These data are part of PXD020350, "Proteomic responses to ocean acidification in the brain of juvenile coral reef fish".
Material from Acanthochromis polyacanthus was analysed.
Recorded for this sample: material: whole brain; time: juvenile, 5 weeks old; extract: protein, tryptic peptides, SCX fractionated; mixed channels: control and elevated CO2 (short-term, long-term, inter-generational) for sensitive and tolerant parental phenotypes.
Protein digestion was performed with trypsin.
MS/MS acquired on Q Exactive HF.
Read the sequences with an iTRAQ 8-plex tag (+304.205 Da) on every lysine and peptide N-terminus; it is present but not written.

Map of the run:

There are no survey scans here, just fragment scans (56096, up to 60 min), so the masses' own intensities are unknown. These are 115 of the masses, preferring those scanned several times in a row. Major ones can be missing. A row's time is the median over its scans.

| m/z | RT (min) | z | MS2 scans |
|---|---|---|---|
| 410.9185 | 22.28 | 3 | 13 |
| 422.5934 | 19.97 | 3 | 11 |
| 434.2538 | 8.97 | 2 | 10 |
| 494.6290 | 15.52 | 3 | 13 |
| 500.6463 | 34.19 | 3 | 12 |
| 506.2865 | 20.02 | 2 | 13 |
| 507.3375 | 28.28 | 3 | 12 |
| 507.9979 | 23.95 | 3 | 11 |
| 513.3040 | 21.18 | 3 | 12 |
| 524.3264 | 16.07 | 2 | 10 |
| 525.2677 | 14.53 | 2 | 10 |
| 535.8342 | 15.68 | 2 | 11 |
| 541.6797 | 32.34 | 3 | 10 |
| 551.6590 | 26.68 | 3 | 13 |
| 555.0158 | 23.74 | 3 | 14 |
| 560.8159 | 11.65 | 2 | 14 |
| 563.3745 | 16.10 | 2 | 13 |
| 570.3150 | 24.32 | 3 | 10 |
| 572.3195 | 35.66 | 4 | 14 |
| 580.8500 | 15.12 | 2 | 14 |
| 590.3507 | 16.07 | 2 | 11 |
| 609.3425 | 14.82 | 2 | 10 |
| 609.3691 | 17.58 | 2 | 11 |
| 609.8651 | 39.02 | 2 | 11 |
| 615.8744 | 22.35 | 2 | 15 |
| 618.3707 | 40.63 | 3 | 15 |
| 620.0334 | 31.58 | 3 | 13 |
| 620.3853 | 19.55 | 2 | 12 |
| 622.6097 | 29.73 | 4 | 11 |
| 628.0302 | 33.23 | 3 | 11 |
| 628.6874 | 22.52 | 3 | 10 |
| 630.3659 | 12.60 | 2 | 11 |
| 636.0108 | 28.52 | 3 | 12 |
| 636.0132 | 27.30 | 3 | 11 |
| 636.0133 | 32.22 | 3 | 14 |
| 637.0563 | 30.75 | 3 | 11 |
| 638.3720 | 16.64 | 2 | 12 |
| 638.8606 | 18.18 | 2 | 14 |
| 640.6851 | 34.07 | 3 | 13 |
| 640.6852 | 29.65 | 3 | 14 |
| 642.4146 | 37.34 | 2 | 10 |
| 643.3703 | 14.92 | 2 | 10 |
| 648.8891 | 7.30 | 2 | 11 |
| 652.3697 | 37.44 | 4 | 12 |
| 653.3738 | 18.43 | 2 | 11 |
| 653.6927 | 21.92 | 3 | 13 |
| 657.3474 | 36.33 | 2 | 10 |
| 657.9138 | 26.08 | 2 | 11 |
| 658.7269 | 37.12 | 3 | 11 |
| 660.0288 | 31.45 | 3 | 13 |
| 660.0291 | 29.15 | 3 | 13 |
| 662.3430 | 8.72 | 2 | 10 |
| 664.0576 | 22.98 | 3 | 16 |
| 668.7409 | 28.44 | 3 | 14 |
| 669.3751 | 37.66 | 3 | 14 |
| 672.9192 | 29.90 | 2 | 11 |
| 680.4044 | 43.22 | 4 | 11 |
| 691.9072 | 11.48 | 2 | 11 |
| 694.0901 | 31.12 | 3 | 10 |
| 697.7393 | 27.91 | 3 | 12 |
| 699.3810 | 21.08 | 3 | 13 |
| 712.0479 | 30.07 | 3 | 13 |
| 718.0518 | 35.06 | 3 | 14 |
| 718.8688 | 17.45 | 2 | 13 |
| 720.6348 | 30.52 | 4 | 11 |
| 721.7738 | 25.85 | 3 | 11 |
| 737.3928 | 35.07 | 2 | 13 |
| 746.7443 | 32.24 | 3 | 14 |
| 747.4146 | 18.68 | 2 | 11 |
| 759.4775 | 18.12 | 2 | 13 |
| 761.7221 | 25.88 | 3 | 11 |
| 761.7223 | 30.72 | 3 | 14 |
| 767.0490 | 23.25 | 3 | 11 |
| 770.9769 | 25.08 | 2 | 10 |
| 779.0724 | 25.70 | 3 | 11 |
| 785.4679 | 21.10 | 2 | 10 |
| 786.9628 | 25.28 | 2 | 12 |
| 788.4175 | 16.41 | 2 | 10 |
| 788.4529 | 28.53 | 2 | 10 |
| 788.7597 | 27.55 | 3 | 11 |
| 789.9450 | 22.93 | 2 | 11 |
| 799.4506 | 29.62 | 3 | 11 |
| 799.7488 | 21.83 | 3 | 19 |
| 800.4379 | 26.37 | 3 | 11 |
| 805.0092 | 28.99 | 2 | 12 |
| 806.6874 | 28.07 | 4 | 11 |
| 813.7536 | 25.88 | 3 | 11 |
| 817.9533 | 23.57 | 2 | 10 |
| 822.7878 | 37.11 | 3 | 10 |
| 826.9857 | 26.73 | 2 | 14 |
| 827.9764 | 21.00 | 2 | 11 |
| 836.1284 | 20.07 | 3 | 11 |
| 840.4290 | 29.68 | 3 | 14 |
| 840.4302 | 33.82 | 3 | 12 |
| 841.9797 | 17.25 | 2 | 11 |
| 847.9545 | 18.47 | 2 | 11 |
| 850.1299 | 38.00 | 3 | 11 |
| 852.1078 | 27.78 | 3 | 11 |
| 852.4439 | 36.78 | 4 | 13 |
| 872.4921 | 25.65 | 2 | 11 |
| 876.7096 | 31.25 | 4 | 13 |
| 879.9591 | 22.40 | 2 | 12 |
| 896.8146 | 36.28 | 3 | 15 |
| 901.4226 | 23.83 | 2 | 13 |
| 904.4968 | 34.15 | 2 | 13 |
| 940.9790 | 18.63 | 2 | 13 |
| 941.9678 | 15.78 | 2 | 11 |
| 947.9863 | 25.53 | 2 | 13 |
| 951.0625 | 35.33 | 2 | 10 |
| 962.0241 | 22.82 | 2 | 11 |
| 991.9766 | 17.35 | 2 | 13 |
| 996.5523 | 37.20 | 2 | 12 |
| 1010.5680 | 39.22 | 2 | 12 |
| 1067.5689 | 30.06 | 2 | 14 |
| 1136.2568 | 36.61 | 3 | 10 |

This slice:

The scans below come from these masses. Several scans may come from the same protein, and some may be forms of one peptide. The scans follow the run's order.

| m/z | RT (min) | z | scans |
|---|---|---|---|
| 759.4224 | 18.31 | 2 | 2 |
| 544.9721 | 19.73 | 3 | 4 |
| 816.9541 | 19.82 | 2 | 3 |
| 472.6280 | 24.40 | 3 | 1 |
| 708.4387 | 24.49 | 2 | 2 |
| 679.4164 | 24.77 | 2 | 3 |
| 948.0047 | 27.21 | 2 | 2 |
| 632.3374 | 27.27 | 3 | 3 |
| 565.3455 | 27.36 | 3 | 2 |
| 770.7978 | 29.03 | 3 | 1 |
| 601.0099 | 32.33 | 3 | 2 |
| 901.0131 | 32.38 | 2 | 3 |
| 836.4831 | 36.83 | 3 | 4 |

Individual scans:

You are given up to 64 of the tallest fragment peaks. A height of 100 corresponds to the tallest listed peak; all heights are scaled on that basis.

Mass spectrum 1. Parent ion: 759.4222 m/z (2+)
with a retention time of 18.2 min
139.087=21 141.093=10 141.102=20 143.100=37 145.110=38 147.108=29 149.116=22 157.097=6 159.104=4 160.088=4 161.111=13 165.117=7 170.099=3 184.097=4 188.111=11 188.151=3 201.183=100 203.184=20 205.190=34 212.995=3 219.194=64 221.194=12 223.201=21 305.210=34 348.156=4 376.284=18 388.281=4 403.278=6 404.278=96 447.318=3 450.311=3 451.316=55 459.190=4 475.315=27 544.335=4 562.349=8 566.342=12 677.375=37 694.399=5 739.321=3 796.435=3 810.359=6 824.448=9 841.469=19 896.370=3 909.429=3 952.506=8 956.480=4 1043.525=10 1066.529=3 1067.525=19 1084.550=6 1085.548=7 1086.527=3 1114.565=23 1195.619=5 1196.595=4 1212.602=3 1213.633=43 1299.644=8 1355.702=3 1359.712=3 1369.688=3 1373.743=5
What each peak is: 451.316 = y1, 566.342 = y2, 694.399 = y3, 841.469 = y4, 1043.525 = y6, 1114.565 = y7, 404.278 = b1, 475.315 = b2, 562.349 = b3, 677.375 = b4, 824.448 = b5, 952.506 = b6, 1067.525 = b7, 544.335 = b3-H2O, 376.284 = a1, 447.318 = a2, 305.210 = cleaved tag
First choice: VASDFQDK
Match confidence: high, 99%
Close rivals: nothing close

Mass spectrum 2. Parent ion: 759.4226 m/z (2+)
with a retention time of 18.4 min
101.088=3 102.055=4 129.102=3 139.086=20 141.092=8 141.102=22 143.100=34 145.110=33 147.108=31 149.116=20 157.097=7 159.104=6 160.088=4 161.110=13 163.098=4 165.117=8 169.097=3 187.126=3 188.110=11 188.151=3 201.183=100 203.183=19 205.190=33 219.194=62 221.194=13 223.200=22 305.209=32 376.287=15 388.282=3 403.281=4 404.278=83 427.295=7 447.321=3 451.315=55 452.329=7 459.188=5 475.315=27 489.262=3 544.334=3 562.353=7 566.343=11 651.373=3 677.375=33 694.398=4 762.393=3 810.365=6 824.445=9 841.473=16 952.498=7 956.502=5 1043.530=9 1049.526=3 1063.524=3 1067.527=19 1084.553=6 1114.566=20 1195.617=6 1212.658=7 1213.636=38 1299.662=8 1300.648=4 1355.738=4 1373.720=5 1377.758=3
Same precursor as scan 1 and at about the same time. The peaks in common include that scan's b6, b7, y1, y2, y3, y4, y6 and y7.
What each peak is: 451.315 = y1, 566.343 = y2, 694.398 = y3, 841.473 = y4, 956.502 = y5, 1043.530 = y6, 1114.566 = y7, 404.278 = b1, 475.315 = b2, 562.353 = b3, 677.375 = b4, 824.445 = b5, 952.498 = b6, 1067.527 = b7, 544.334 = b3-H2O, 1049.526 = b7-H2O, 376.287 = a1, 447.321 = a2, 305.209 = cleaved tag
First choice: VASDFQDK
Match confidence: high, 99%
Close rivals: nothing close

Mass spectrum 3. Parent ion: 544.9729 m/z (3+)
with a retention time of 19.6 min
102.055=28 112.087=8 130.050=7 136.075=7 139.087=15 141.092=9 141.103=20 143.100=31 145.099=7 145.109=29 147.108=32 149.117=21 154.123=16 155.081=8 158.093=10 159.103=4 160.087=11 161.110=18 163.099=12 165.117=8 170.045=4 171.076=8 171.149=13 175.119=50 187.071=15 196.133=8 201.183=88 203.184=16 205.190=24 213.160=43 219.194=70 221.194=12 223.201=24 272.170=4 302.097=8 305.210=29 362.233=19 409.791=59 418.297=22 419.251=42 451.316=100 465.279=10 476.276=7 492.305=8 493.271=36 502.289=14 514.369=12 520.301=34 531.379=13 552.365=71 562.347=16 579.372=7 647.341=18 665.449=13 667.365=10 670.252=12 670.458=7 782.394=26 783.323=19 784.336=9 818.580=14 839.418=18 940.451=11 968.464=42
What each peak is: 451.316 = y1, 552.365 = y2, 665.449 = y3, 419.251 = b1, 520.301 = b2, 667.365 = b3, 782.394 = b4, 839.418 = b5, 968.464 = b6, 502.289 = b2-H2O, 492.305 = a2, 302.097 = int DGE, 102.055 = imm E, 305.210 = cleaved tag
First choice: NTFDGELTK
Match confidence: high, 99%
Close rivals: nothing close

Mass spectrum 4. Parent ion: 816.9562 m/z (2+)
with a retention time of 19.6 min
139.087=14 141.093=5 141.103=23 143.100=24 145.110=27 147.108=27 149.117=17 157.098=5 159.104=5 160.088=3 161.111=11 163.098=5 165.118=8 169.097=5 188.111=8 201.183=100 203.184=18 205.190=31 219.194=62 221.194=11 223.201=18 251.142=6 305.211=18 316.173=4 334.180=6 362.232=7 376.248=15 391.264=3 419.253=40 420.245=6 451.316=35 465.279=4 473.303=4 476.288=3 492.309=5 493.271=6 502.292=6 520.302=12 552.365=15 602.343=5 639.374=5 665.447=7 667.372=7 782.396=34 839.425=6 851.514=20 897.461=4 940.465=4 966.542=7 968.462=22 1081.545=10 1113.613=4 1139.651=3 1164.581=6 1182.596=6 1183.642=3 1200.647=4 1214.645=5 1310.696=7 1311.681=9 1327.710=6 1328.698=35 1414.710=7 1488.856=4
Same neutral mass as scan 3, at another charge and at about the same time. Recurring here: scan 3's b2, b3, b4, b5, b6, y1, y2 and y3.
What each peak is: 451.316 = y1, 552.365 = y2, 665.447 = y3, 851.514 = y5, 966.542 = y6, 1113.613 = y7, 1214.645 = y8, 419.253 = b1, 520.302 = b2, 667.372 = b3, 782.396 = b4, 839.425 = b5, 968.462 = b6, 1081.545 = b7, 1182.596 = b8, 502.292 = b2-H2O, 1164.581 = b8-H2O, 391.264 = a1, 492.309 = a2, 639.374 = a3, 940.465 = a6, 305.211 = cleaved tag
First choice: NTFDGELTK
Match confidence: high, 99%
Close rivals: nothing close

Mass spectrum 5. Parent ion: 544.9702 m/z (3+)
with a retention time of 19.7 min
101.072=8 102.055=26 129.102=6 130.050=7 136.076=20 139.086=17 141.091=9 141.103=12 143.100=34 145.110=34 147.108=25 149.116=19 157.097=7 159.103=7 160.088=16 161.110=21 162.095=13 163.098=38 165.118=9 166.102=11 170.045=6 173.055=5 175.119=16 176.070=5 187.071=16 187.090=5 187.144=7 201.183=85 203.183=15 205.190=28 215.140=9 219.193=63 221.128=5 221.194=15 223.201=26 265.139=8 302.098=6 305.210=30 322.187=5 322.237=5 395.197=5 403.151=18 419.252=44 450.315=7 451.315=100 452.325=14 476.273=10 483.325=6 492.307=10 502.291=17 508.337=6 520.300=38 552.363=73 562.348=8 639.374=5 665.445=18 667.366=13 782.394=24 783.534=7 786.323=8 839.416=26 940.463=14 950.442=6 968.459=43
The same precursor as scan 3 and at about the same time. Recurring here: scan 3's b2, b3, b4, b5, b6, y1, y2 and y3.
What each peak is: 451.315 = y1, 552.363 = y2, 665.445 = y3, 419.252 = b1, 520.300 = b2, 667.366 = b3, 782.394 = b4, 839.416 = b5, 968.459 = b6, 502.291 = b2-H2O, 950.442 = b6-H2O, 492.307 = a2, 639.374 = a3, 940.463 = a6, 302.098 = int DGE, 102.055 = imm E, 305.210 = cleaved tag
First choice: NTFDGELTK
Match confidence: high, 99%
Close rivals: nothing close

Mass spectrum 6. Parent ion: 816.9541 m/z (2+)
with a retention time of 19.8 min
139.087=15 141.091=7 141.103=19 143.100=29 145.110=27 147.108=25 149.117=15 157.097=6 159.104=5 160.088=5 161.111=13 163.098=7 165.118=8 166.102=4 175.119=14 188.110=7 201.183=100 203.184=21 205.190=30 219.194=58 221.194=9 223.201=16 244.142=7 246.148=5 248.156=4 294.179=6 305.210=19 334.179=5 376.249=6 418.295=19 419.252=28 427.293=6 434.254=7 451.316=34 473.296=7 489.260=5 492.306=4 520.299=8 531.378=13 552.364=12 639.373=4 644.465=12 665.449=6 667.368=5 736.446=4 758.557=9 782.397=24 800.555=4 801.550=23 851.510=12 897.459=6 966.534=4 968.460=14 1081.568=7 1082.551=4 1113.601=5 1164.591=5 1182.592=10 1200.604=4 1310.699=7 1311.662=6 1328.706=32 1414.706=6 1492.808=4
Same neutral mass as scan 3, at another charge and at about the same time. Recurring here: scan 3's b1, b2, b3, b4, b6, y1, y2 and y3.
What each peak is: 451.316 = y1, 552.364 = y2, 665.449 = y3, 851.510 = y5, 966.534 = y6, 1113.601 = y7, 419.252 = b1, 520.299 = b2, 667.368 = b3, 782.397 = b4, 968.460 = b6, 1182.592 = b8, 1164.591 = b8-H2O, 492.306 = a2, 639.373 = a3, 305.210 = cleaved tag
First choice: NTFDGELTK
Match confidence: high, 99%
Close rivals: nothing close

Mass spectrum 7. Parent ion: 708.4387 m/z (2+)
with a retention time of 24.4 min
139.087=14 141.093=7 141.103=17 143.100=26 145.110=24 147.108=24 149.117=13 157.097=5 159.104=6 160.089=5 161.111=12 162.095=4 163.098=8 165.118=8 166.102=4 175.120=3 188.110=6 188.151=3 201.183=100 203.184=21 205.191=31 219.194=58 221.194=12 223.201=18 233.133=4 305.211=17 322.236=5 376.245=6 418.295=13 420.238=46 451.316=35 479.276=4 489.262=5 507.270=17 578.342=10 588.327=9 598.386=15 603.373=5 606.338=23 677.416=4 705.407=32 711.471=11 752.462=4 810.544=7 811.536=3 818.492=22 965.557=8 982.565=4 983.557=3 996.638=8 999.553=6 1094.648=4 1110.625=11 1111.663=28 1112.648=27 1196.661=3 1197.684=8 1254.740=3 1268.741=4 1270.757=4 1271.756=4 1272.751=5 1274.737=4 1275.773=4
What each peak is: 451.316 = y1, 598.386 = y2, 711.471 = y3, 810.544 = y4, 996.638 = y6, 420.238 = b1, 507.270 = b2, 606.338 = b3, 705.407 = b4, 818.492 = b5, 965.557 = b6, 489.262 = b2-H2O, 588.327 = b3-H2O, 479.276 = a2, 578.342 = a3, 677.416 = a4, 305.211 = cleaved tag
First choice: DSVVLFK
Match confidence: high, 98%
Close rivals: nothing close

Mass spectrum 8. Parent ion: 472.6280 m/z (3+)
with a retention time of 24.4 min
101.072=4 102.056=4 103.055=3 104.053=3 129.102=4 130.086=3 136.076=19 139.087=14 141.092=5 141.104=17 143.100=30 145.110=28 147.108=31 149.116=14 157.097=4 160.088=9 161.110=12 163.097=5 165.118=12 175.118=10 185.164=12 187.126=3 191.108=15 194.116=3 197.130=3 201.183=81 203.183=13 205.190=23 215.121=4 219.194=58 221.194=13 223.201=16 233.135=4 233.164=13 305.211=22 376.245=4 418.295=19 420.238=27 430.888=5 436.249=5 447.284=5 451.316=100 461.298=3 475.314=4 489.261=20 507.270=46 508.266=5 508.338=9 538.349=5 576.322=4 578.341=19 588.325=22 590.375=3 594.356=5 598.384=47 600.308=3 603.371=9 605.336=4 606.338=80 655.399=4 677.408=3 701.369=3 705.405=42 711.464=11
Same neutral mass as scan 7, at another charge and at about the same time. Shared peaks include scan 7's b1, b2, b3, b4, y1, y2 and y3.
What each peak is: 451.316 = y1, 598.384 = y2, 711.464 = y3, 420.238 = b1, 507.270 = b2, 606.338 = b3, 705.405 = b4, 489.261 = b2-H2O, 588.325 = b3-H2O, 578.341 = a3, 677.408 = a4, 305.211 = cleaved tag
First choice: DSVVLFK
Match confidence: high, 98%
Close rivals: nothing close

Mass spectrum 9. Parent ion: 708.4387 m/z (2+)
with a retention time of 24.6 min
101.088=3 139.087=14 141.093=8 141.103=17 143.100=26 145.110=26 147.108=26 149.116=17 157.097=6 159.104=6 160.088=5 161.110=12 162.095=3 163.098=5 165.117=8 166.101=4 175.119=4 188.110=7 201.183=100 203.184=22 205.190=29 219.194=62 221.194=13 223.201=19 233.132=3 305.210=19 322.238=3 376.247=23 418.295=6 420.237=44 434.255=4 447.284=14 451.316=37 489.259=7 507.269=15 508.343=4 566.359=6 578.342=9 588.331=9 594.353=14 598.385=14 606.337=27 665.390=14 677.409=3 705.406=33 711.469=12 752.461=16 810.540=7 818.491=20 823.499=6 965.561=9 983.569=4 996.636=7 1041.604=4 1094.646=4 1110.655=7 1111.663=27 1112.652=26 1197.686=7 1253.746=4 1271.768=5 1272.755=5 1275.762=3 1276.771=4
The same precursor as scan 7 and at about the same time. Shared peaks include that scan's b4, b5, b6, y1, y2, y3, y4 and y6.
What each peak is: 451.316 = y1, 598.385 = y2, 711.469 = y3, 810.540 = y4, 996.636 = y6, 420.237 = b1, 507.269 = b2, 606.337 = b3, 705.406 = b4, 818.491 = b5, 965.561 = b6, 489.259 = b2-H2O, 588.331 = b3-H2O, 578.342 = a3, 677.409 = a4, 305.210 = cleaved tag
First choice: DSVVLFK
Match confidence: high, 98%
Close rivals: nothing close

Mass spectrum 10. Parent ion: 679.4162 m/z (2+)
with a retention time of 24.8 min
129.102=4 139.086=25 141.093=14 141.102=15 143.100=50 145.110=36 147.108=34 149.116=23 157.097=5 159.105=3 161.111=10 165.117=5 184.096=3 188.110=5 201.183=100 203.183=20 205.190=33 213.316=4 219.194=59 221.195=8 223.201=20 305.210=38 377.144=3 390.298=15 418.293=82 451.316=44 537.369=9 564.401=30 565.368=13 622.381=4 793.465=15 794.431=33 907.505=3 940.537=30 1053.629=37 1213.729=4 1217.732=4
What each peak is: 451.316 = y1, 564.401 = y2, 793.465 = y5, 940.537 = y6, 418.293 = b1, 565.368 = b2, 622.381 = b3, 794.431 = b5, 907.505 = b6, 390.298 = a1, 537.369 = a2, 377.144 = int FGGD, 305.210 = cleaved tag
First choice: IFGGDIK
Match confidence: high, 98%
Close rivals: nothing close

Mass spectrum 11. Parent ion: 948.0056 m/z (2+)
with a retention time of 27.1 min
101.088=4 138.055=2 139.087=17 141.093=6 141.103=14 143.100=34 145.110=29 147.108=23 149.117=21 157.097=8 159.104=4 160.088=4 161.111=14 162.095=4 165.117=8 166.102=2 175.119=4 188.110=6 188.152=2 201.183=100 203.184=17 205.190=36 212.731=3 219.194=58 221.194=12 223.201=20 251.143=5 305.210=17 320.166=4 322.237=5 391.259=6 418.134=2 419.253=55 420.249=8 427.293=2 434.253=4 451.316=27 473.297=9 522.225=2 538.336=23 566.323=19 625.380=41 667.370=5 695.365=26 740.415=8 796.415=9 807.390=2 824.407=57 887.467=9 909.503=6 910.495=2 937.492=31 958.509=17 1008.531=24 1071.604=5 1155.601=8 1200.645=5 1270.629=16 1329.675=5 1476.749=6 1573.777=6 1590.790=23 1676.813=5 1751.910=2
What each peak is: 451.316 = y1, 625.380 = y3, 740.415 = y4, 887.467 = y5, 958.509 = y6, 1071.604 = y7, 1200.645 = y8, 1329.675 = y9, 1476.749 = y10, 419.253 = b1, 566.323 = b2, 695.365 = b3, 824.407 = b4, 937.492 = b5, 1008.531 = b6, 1155.601 = b7, 1270.629 = b8, 807.390 = b4-NH3, 391.259 = a1, 538.336 = a2, 667.370 = a3, 796.415 = a4, 305.210 = cleaved tag
First choice: NFEEIAFDSSK
Match confidence: high, 99%
Close rivals: nothing close

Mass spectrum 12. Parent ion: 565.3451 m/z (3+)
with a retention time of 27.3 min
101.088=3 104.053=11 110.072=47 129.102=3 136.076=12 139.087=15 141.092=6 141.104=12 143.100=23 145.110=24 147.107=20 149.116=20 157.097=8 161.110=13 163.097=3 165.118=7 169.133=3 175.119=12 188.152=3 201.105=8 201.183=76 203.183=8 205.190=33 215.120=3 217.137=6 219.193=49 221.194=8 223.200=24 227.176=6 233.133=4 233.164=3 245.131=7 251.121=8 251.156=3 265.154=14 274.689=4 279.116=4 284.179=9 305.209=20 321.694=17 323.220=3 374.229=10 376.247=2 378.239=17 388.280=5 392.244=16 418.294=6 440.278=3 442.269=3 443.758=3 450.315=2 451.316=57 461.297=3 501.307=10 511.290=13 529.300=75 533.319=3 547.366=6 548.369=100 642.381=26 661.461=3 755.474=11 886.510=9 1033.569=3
What each peak is: 451.316 = y1, 548.369 = y2, 274.689 = y2++, 661.461 = y3, 392.244 = b1, 529.300 = b2, 265.154 = b2++, 642.381 = b3, 321.694 = b3++, 755.474 = b4, 378.239 = b4++, 886.510 = b5, 443.758 = b5++, 1033.569 = b6, 511.290 = b2-H2O, 501.307 = a2, 217.137 = int LM-CO, 227.176 = int IL, 245.131 = int LM, 251.121 = int MF-CO, 279.116 = int MF, 104.053 = imm M, 110.072 = imm H, 305.209 = cleaved tag
First choice: SHILMFLPK
Match confidence: high, 99%
Close rivals: nothing close

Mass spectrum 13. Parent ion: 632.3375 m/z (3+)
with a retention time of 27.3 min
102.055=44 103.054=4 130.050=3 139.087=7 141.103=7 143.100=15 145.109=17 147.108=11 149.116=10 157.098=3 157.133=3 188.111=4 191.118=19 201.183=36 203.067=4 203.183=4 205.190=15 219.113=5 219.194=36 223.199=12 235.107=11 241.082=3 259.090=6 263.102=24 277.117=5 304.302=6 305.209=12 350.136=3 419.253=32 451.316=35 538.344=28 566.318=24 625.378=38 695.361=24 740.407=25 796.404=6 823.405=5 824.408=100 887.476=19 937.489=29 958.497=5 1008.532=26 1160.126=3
Same neutral mass as scan 11, at another charge and at about the same time. Shared peaks include scan 11's b4, b5, b6, y1, y3, y4, y5 and y6.
What each peak is: 451.316 = y1, 538.344 = y2, 625.378 = y3, 740.407 = y4, 887.476 = y5, 958.497 = y6, 419.253 = b1, 566.318 = b2, 695.361 = b3, 824.408 = b4, 937.489 = b5, 1008.532 = b6, 796.404 = a4, 191.118 = int AF-CO, 203.067 = int DS, 219.113 = int AF, 235.107 = int FD-CO, 241.082 = int EE-H2O, 259.090 = int EE, 263.102 = int FD, 277.117 = int FE, 102.055 = imm E, 305.209 = cleaved tag
First choice: NFEEIAFDSSK
Match confidence: high, 99%
Close rivals: nothing close

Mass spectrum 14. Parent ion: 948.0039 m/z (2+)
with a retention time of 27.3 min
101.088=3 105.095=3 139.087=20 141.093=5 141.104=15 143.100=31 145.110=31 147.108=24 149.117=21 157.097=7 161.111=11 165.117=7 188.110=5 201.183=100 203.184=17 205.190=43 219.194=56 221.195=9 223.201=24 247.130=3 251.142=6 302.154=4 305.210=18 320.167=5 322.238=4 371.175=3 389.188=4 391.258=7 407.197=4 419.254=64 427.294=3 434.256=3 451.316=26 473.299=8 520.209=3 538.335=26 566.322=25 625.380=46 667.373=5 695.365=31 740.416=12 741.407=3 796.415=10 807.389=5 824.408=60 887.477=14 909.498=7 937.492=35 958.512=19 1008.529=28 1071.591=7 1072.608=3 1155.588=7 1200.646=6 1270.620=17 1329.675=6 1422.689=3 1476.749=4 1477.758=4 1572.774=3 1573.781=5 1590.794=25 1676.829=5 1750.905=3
Same neutral mass as scan 13, in a different charge state and at about the same time. Shared peaks include scan 13's b4, b5, b6, y1, y3, y4, y5 and y6.
What each peak is: 451.316 = y1, 625.380 = y3, 740.416 = y4, 887.477 = y5, 958.512 = y6, 1071.591 = y7, 1200.646 = y8, 1329.675 = y9, 1476.749 = y10, 419.254 = b1, 566.322 = b2, 695.365 = b3, 824.408 = b4, 937.492 = b5, 1008.529 = b6, 1155.588 = b7, 1270.620 = b8, 807.389 = b4-NH3, 391.258 = a1, 667.373 = a3, 796.415 = a4, 909.498 = a5, 305.210 = cleaved tag, 1477.758 = y10 isotope
First choice: NFEEIAFDSSK
Match confidence: high, 99%
Close rivals: nothing close

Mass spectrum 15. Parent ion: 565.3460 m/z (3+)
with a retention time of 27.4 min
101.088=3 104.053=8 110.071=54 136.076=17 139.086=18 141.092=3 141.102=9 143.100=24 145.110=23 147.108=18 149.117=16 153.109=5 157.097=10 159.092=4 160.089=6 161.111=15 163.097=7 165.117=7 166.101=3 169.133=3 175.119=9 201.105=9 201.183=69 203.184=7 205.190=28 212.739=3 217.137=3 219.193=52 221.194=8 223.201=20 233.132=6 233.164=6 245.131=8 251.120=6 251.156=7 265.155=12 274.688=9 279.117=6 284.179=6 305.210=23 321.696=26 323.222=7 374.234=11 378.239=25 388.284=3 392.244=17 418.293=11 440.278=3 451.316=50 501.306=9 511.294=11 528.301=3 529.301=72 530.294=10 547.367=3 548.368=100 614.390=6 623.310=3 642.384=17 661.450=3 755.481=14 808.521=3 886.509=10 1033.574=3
The same precursor as scan 12 and at about the same time. Shared peaks include that scan's b3++, b4++, b5, b6, y1, y2, y2++ and y3.
What each peak is: 451.316 = y1, 548.368 = y2, 274.688 = y2++, 661.450 = y3, 808.521 = y4, 392.244 = b1, 529.301 = b2, 265.155 = b2++, 642.384 = b3, 321.696 = b3++, 378.239 = b4++, 886.509 = b5, 1033.574 = b6, 511.294 = b2-H2O, 501.306 = a2, 614.390 = a3, 217.137 = int LM-CO, 245.131 = int LM, 251.120 = int MF-CO, 279.117 = int MF, 104.053 = imm M, 110.071 = imm H, 305.210 = cleaved tag
First choice: SHILMFLPK
Match confidence: high, 99%
Close rivals: nothing close

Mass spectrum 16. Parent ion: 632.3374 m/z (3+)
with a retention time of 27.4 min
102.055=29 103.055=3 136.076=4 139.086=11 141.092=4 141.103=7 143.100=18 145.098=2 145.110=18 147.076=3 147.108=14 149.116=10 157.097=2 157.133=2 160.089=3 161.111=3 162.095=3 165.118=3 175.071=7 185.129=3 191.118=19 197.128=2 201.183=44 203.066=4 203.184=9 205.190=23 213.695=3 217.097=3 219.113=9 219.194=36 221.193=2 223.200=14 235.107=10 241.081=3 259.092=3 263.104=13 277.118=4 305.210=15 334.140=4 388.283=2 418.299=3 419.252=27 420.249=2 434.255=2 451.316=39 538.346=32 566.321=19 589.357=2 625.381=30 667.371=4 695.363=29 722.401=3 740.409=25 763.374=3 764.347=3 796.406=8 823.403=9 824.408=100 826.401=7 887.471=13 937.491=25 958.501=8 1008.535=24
The same precursor as scan 13 and at about the same time. Recurring here: scan 13's b5, b6, y1, y2, y3, y4, y5 and y6.
What each peak is: 451.316 = y1, 538.346 = y2, 625.381 = y3, 740.409 = y4, 887.471 = y5, 958.501 = y6, 419.252 = b1, 566.321 = b2, 695.363 = b3, 824.408 = b4, 937.491 = b5, 1008.535 = b6, 722.401 = y4-H2O, 667.371 = a3, 796.406 = a4, 147.076 = int SS-CO, 157.133 = int IA-CO, 175.071 = int SS, 185.129 = int IA, 191.118 = int AF-CO, 203.066 = int DS, 219.113 = int AF, 241.081 = int EE-H2O, 259.092 = int EE, 277.118 = int FE, 334.140 = int AFD, 102.055 = imm E, 305.210 = cleaved tag
First choice: NFEEIAFDSSK
Match confidence: high, 99%
Close rivals: nothing close

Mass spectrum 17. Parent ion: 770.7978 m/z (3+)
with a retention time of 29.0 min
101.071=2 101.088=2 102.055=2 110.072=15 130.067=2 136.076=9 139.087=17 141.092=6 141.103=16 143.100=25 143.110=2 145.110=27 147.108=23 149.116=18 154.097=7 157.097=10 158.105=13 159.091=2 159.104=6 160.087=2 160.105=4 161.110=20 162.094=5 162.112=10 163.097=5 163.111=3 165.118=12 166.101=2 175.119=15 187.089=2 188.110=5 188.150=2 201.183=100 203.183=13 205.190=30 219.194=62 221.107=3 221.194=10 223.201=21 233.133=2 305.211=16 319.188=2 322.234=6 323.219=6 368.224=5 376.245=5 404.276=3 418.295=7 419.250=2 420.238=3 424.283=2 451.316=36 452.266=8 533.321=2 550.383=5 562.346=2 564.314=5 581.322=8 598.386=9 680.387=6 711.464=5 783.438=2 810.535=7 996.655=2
Compared with scan 7, this peptide measures about 894.51 Da heavier. Shared peaks include that scan's y1, y2, y3, y4 and y6.
What each peak is: 451.316 = y1, 598.386 = y2, 711.464 = y3, 810.535 = y4, 996.655 = y6, 581.322 = b2, 680.387 = b3, 424.283 = a1, 102.055 = imm E, 305.211 = cleaved tag
First choice: FEVSKDSVVLFK
Match confidence: fairly high, 90%
Close rivals: nothing close

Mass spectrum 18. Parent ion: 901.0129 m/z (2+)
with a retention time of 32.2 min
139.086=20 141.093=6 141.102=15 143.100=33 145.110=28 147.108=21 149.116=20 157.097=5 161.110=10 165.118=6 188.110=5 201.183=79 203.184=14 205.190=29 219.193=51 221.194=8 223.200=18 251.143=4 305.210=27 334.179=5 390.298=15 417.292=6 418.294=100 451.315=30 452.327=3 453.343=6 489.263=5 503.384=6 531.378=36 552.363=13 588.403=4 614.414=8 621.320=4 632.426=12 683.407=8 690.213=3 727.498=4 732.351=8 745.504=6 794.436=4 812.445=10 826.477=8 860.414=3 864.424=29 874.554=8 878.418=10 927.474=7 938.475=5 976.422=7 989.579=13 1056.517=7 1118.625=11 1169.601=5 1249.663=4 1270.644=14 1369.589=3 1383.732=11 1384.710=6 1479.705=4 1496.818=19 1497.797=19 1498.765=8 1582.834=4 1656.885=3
What each peak is: 451.315 = y1, 552.363 = y2, 683.407 = y3, 812.445 = y4, 927.474 = y5, 1056.517 = y6, 1169.601 = y7, 1270.644 = y8, 1383.732 = y9, 418.294 = b1, 531.378 = b2, 632.426 = b3, 745.504 = b4, 874.554 = b5, 989.579 = b6, 1118.625 = b7, 1249.663 = b8, 794.436 = y4-H2O, 614.414 = b3-H2O, 727.498 = b4-H2O, 390.298 = a1, 503.384 = a2, 305.210 = cleaved tag
First choice: LITLEDEMTK
Match confidence: high, 99%
Close rivals: nothing close

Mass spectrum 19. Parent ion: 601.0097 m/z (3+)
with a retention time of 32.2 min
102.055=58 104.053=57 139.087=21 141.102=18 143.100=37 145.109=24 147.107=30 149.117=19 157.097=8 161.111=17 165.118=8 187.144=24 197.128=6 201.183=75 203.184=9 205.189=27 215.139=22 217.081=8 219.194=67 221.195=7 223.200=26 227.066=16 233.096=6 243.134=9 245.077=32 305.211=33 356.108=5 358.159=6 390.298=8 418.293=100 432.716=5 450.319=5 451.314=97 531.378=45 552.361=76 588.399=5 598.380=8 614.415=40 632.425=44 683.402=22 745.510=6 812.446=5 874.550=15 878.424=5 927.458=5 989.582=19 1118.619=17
The same neutral mass as scan 18, at another charge and at about the same time. Recurring here: scan 18's b5, b6, b7, y1, y2, y3, y4 and y5.
What each peak is: 451.314 = y1, 552.361 = y2, 683.402 = y3, 812.446 = y4, 927.458 = y5, 418.293 = b1, 531.378 = b2, 632.425 = b3, 745.510 = b4, 874.550 = b5, 989.582 = b6, 1118.619 = b7, 614.415 = b3-H2O, 390.298 = a1, 187.144 = int IT-CO, 197.128 = int IT-H2O, 215.139 = int IT, 217.081 = int ED-CO, 227.066 = int ED-H2O, 233.096 = int MT, 243.134 = int LE, 245.077 = int ED, 358.159 = int LED, 102.055 = imm E, 104.053 = imm M, 305.211 = cleaved tag
First choice: LITLEDEMTK
Match confidence: high, 99%
Close rivals: nothing close

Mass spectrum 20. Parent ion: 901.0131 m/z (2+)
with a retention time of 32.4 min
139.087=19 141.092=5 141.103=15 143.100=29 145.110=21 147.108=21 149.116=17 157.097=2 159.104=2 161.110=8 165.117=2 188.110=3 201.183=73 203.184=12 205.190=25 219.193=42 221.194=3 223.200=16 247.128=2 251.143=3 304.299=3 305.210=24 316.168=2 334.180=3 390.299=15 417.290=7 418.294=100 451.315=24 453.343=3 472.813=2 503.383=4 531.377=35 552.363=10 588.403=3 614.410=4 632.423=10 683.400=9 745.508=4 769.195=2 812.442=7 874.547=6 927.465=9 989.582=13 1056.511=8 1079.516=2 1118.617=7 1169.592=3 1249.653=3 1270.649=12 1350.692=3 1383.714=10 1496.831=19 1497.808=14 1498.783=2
Same precursor as scan 18 and at about the same time. The peaks in common include that scan's y2, y3, y4, y5, y6, y7, y8 and y9.
What each peak is: 451.315 = y1, 552.363 = y2, 683.400 = y3, 812.442 = y4, 927.465 = y5, 1056.511 = y6, 1169.592 = y7, 1270.649 = y8, 1383.714 = y9, 418.294 = b1, 531.377 = b2, 632.423 = b3, 745.508 = b4, 874.547 = b5, 989.582 = b6, 1118.617 = b7, 1249.653 = b8, 1350.692 = b9, 614.410 = b3-H2O, 390.299 = a1, 503.383 = a2, 305.210 = cleaved tag
First choice: LITLEDEMTK
Match confidence: high, 99%
Close rivals: nothing close

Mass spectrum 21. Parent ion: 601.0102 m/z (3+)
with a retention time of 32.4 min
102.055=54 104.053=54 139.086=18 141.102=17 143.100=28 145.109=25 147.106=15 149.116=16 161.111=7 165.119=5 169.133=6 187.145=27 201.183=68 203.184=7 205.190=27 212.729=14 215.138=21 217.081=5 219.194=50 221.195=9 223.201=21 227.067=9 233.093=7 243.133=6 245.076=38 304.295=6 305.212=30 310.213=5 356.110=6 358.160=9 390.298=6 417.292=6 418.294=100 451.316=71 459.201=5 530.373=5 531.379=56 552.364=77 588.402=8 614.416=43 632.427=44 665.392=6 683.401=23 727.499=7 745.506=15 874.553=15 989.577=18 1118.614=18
Same precursor as scan 19 and at about the same time. The peaks in common include that scan's b3, b4, b5, b6, b7, y1, y2 and y3.
What each peak is: 451.316 = y1, 552.364 = y2, 683.401 = y3, 418.294 = b1, 531.379 = b2, 632.427 = b3, 745.506 = b4, 874.553 = b5, 989.577 = b6, 1118.614 = b7, 665.392 = y3-H2O, 614.416 = b3-H2O, 727.499 = b4-H2O, 390.298 = a1, 187.145 = int IT-CO, 215.138 = int IT, 217.081 = int ED-CO, 227.067 = int ED-H2O, 233.093 = int MT, 243.133 = int LE, 245.076 = int ED, 358.160 = int LED, 102.055 = imm E, 104.053 = imm M, 305.212 = cleaved tag
First choice: LITLEDEMTK
Match confidence: high, 99%
Close rivals: nothing close

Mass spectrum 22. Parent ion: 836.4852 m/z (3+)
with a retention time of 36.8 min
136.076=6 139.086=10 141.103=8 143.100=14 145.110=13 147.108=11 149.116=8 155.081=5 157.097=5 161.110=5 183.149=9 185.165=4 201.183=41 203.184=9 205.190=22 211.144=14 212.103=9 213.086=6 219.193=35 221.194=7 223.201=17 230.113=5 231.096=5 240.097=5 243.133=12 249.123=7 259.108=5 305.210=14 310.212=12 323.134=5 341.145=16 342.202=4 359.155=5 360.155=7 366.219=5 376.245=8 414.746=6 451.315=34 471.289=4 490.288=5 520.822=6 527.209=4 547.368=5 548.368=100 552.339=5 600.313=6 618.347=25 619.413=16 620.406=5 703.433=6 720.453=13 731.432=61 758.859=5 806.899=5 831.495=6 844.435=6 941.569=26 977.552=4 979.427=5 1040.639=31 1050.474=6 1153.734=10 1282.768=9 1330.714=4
What each peak is: 451.315 = y1, 548.368 = y2, 619.413 = y3, 310.212 = y3++, 720.453 = y4, 977.552 = y6, 376.245 = b1, 490.288 = b2, 618.347 = b3, 731.432 = b4, 941.569 = b6, 1040.639 = b7, 1153.734 = b8, 1282.768 = b9, 703.433 = y4-NH3, 831.495 = y5-NH3, 183.149 = int LP-CO, 211.144 = int LP, 212.103 = int QT-H2O, 213.086 = int TE-H2O, 230.113 = int QT, 231.096 = int TE, 243.133 = int IE, 249.123 = int FT, 341.145 = int TEQ-H2O, 342.202 = int VIE, 359.155 = int TEQ, 552.339 = int PLVIE, 305.210 = cleaved tag
First choice: ANQLPLVIEFTEQTAPK
Match confidence: high, 99%
Close rivals: nothing close

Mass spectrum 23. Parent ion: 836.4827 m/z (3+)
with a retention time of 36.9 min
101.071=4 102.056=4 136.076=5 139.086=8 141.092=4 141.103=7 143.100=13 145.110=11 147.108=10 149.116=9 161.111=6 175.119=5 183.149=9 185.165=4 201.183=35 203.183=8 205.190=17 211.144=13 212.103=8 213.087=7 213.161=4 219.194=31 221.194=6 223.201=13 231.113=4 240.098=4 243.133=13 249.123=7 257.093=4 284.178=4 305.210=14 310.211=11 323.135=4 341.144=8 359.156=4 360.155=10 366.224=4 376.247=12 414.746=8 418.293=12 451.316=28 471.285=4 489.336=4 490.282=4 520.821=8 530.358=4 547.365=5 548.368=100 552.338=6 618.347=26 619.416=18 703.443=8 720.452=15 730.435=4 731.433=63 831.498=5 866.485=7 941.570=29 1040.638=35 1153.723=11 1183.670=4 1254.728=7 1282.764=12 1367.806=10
Same precursor as scan 22 and at about the same time. Shared peaks include that scan's b6, b7, b8, b9, y1, y2, y3++ and y4.
What each peak is: 451.316 = y1, 548.368 = y2, 310.211 = y3++, 720.452 = y4, 376.247 = b1, 618.347 = b3, 731.433 = b4, 941.570 = b6, 1040.638 = b7, 1153.723 = b8, 1282.764 = b9, 530.358 = y2-H2O, 703.443 = a4, 183.149 = int LP-CO, 185.165 = int LV-CO, 211.144 = int LP, 213.161 = int LV, 231.113 = int FT-H2O, 243.133 = int IE, 249.123 = int FT, 341.144 = int TEQ-H2O, 359.156 = int TEQ, 552.338 = int PLVIE, 101.071 = imm Q, 102.056 = imm E, 305.210 = cleaved tag
First choice: ANQLPLVIEFTEQTAPK
Match confidence: high, 99%
Close rivals: nothing close

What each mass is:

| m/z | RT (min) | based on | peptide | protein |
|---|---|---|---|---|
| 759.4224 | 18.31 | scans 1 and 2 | VASDFQDK | Protein disulfide-isomerase (A0A3Q1E912) |
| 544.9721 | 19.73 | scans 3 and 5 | NTFDGELTK | Protein disulfide-isomerase (A0A3Q1E912) |
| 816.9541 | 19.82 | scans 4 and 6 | NTFDGELTK | Protein disulfide-isomerase (A0A3Q1E912) |
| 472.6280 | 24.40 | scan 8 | DSVVLFK | Protein disulfide-isomerase (A0A3Q1E912) |
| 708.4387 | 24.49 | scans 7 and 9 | DSVVLFK | Protein disulfide-isomerase (A0A3Q1E912) |
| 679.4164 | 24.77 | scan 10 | IFGGDIK | Protein disulfide-isomerase (A0A3Q1E912) |
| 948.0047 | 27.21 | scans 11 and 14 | NFEEIAFDSSK | Protein disulfide-isomerase (A0A3Q1E912) |
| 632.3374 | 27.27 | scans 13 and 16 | NFEEIAFDSSK | Protein disulfide-isomerase (A0A3Q1E912) |
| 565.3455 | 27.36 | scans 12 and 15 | SHILMFLPK | Protein disulfide-isomerase (A0A3Q1E912) |
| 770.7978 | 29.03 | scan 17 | FEVSKDSVVLFK | Protein disulfide-isomerase (A0A3Q1E912) |
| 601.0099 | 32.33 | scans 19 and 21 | LITLEDEMTK | Protein disulfide-isomerase (A0A3Q1E912) |
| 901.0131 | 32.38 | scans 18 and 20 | LITLEDEMTK | Protein disulfide-isomerase (A0A3Q1E912) |
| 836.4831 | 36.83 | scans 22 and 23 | ANQLPLVIEFTEQTAPK | Protein disulfide-isomerase (A0A3Q1E912) |

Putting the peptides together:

- Scans 1, 2, 3, 4, 5, 6, 7, 8, 9, 10, 11, 12, 13, 14, 15, 16, 17, 18, 19, 20, 21, 22 and 23: 9 peptides of Protein disulfide-isomerase (A0A3Q1E912). These scans cover residues 195-206, 213-221, 230-270, 316-325 and 375-385 of its 513 residues.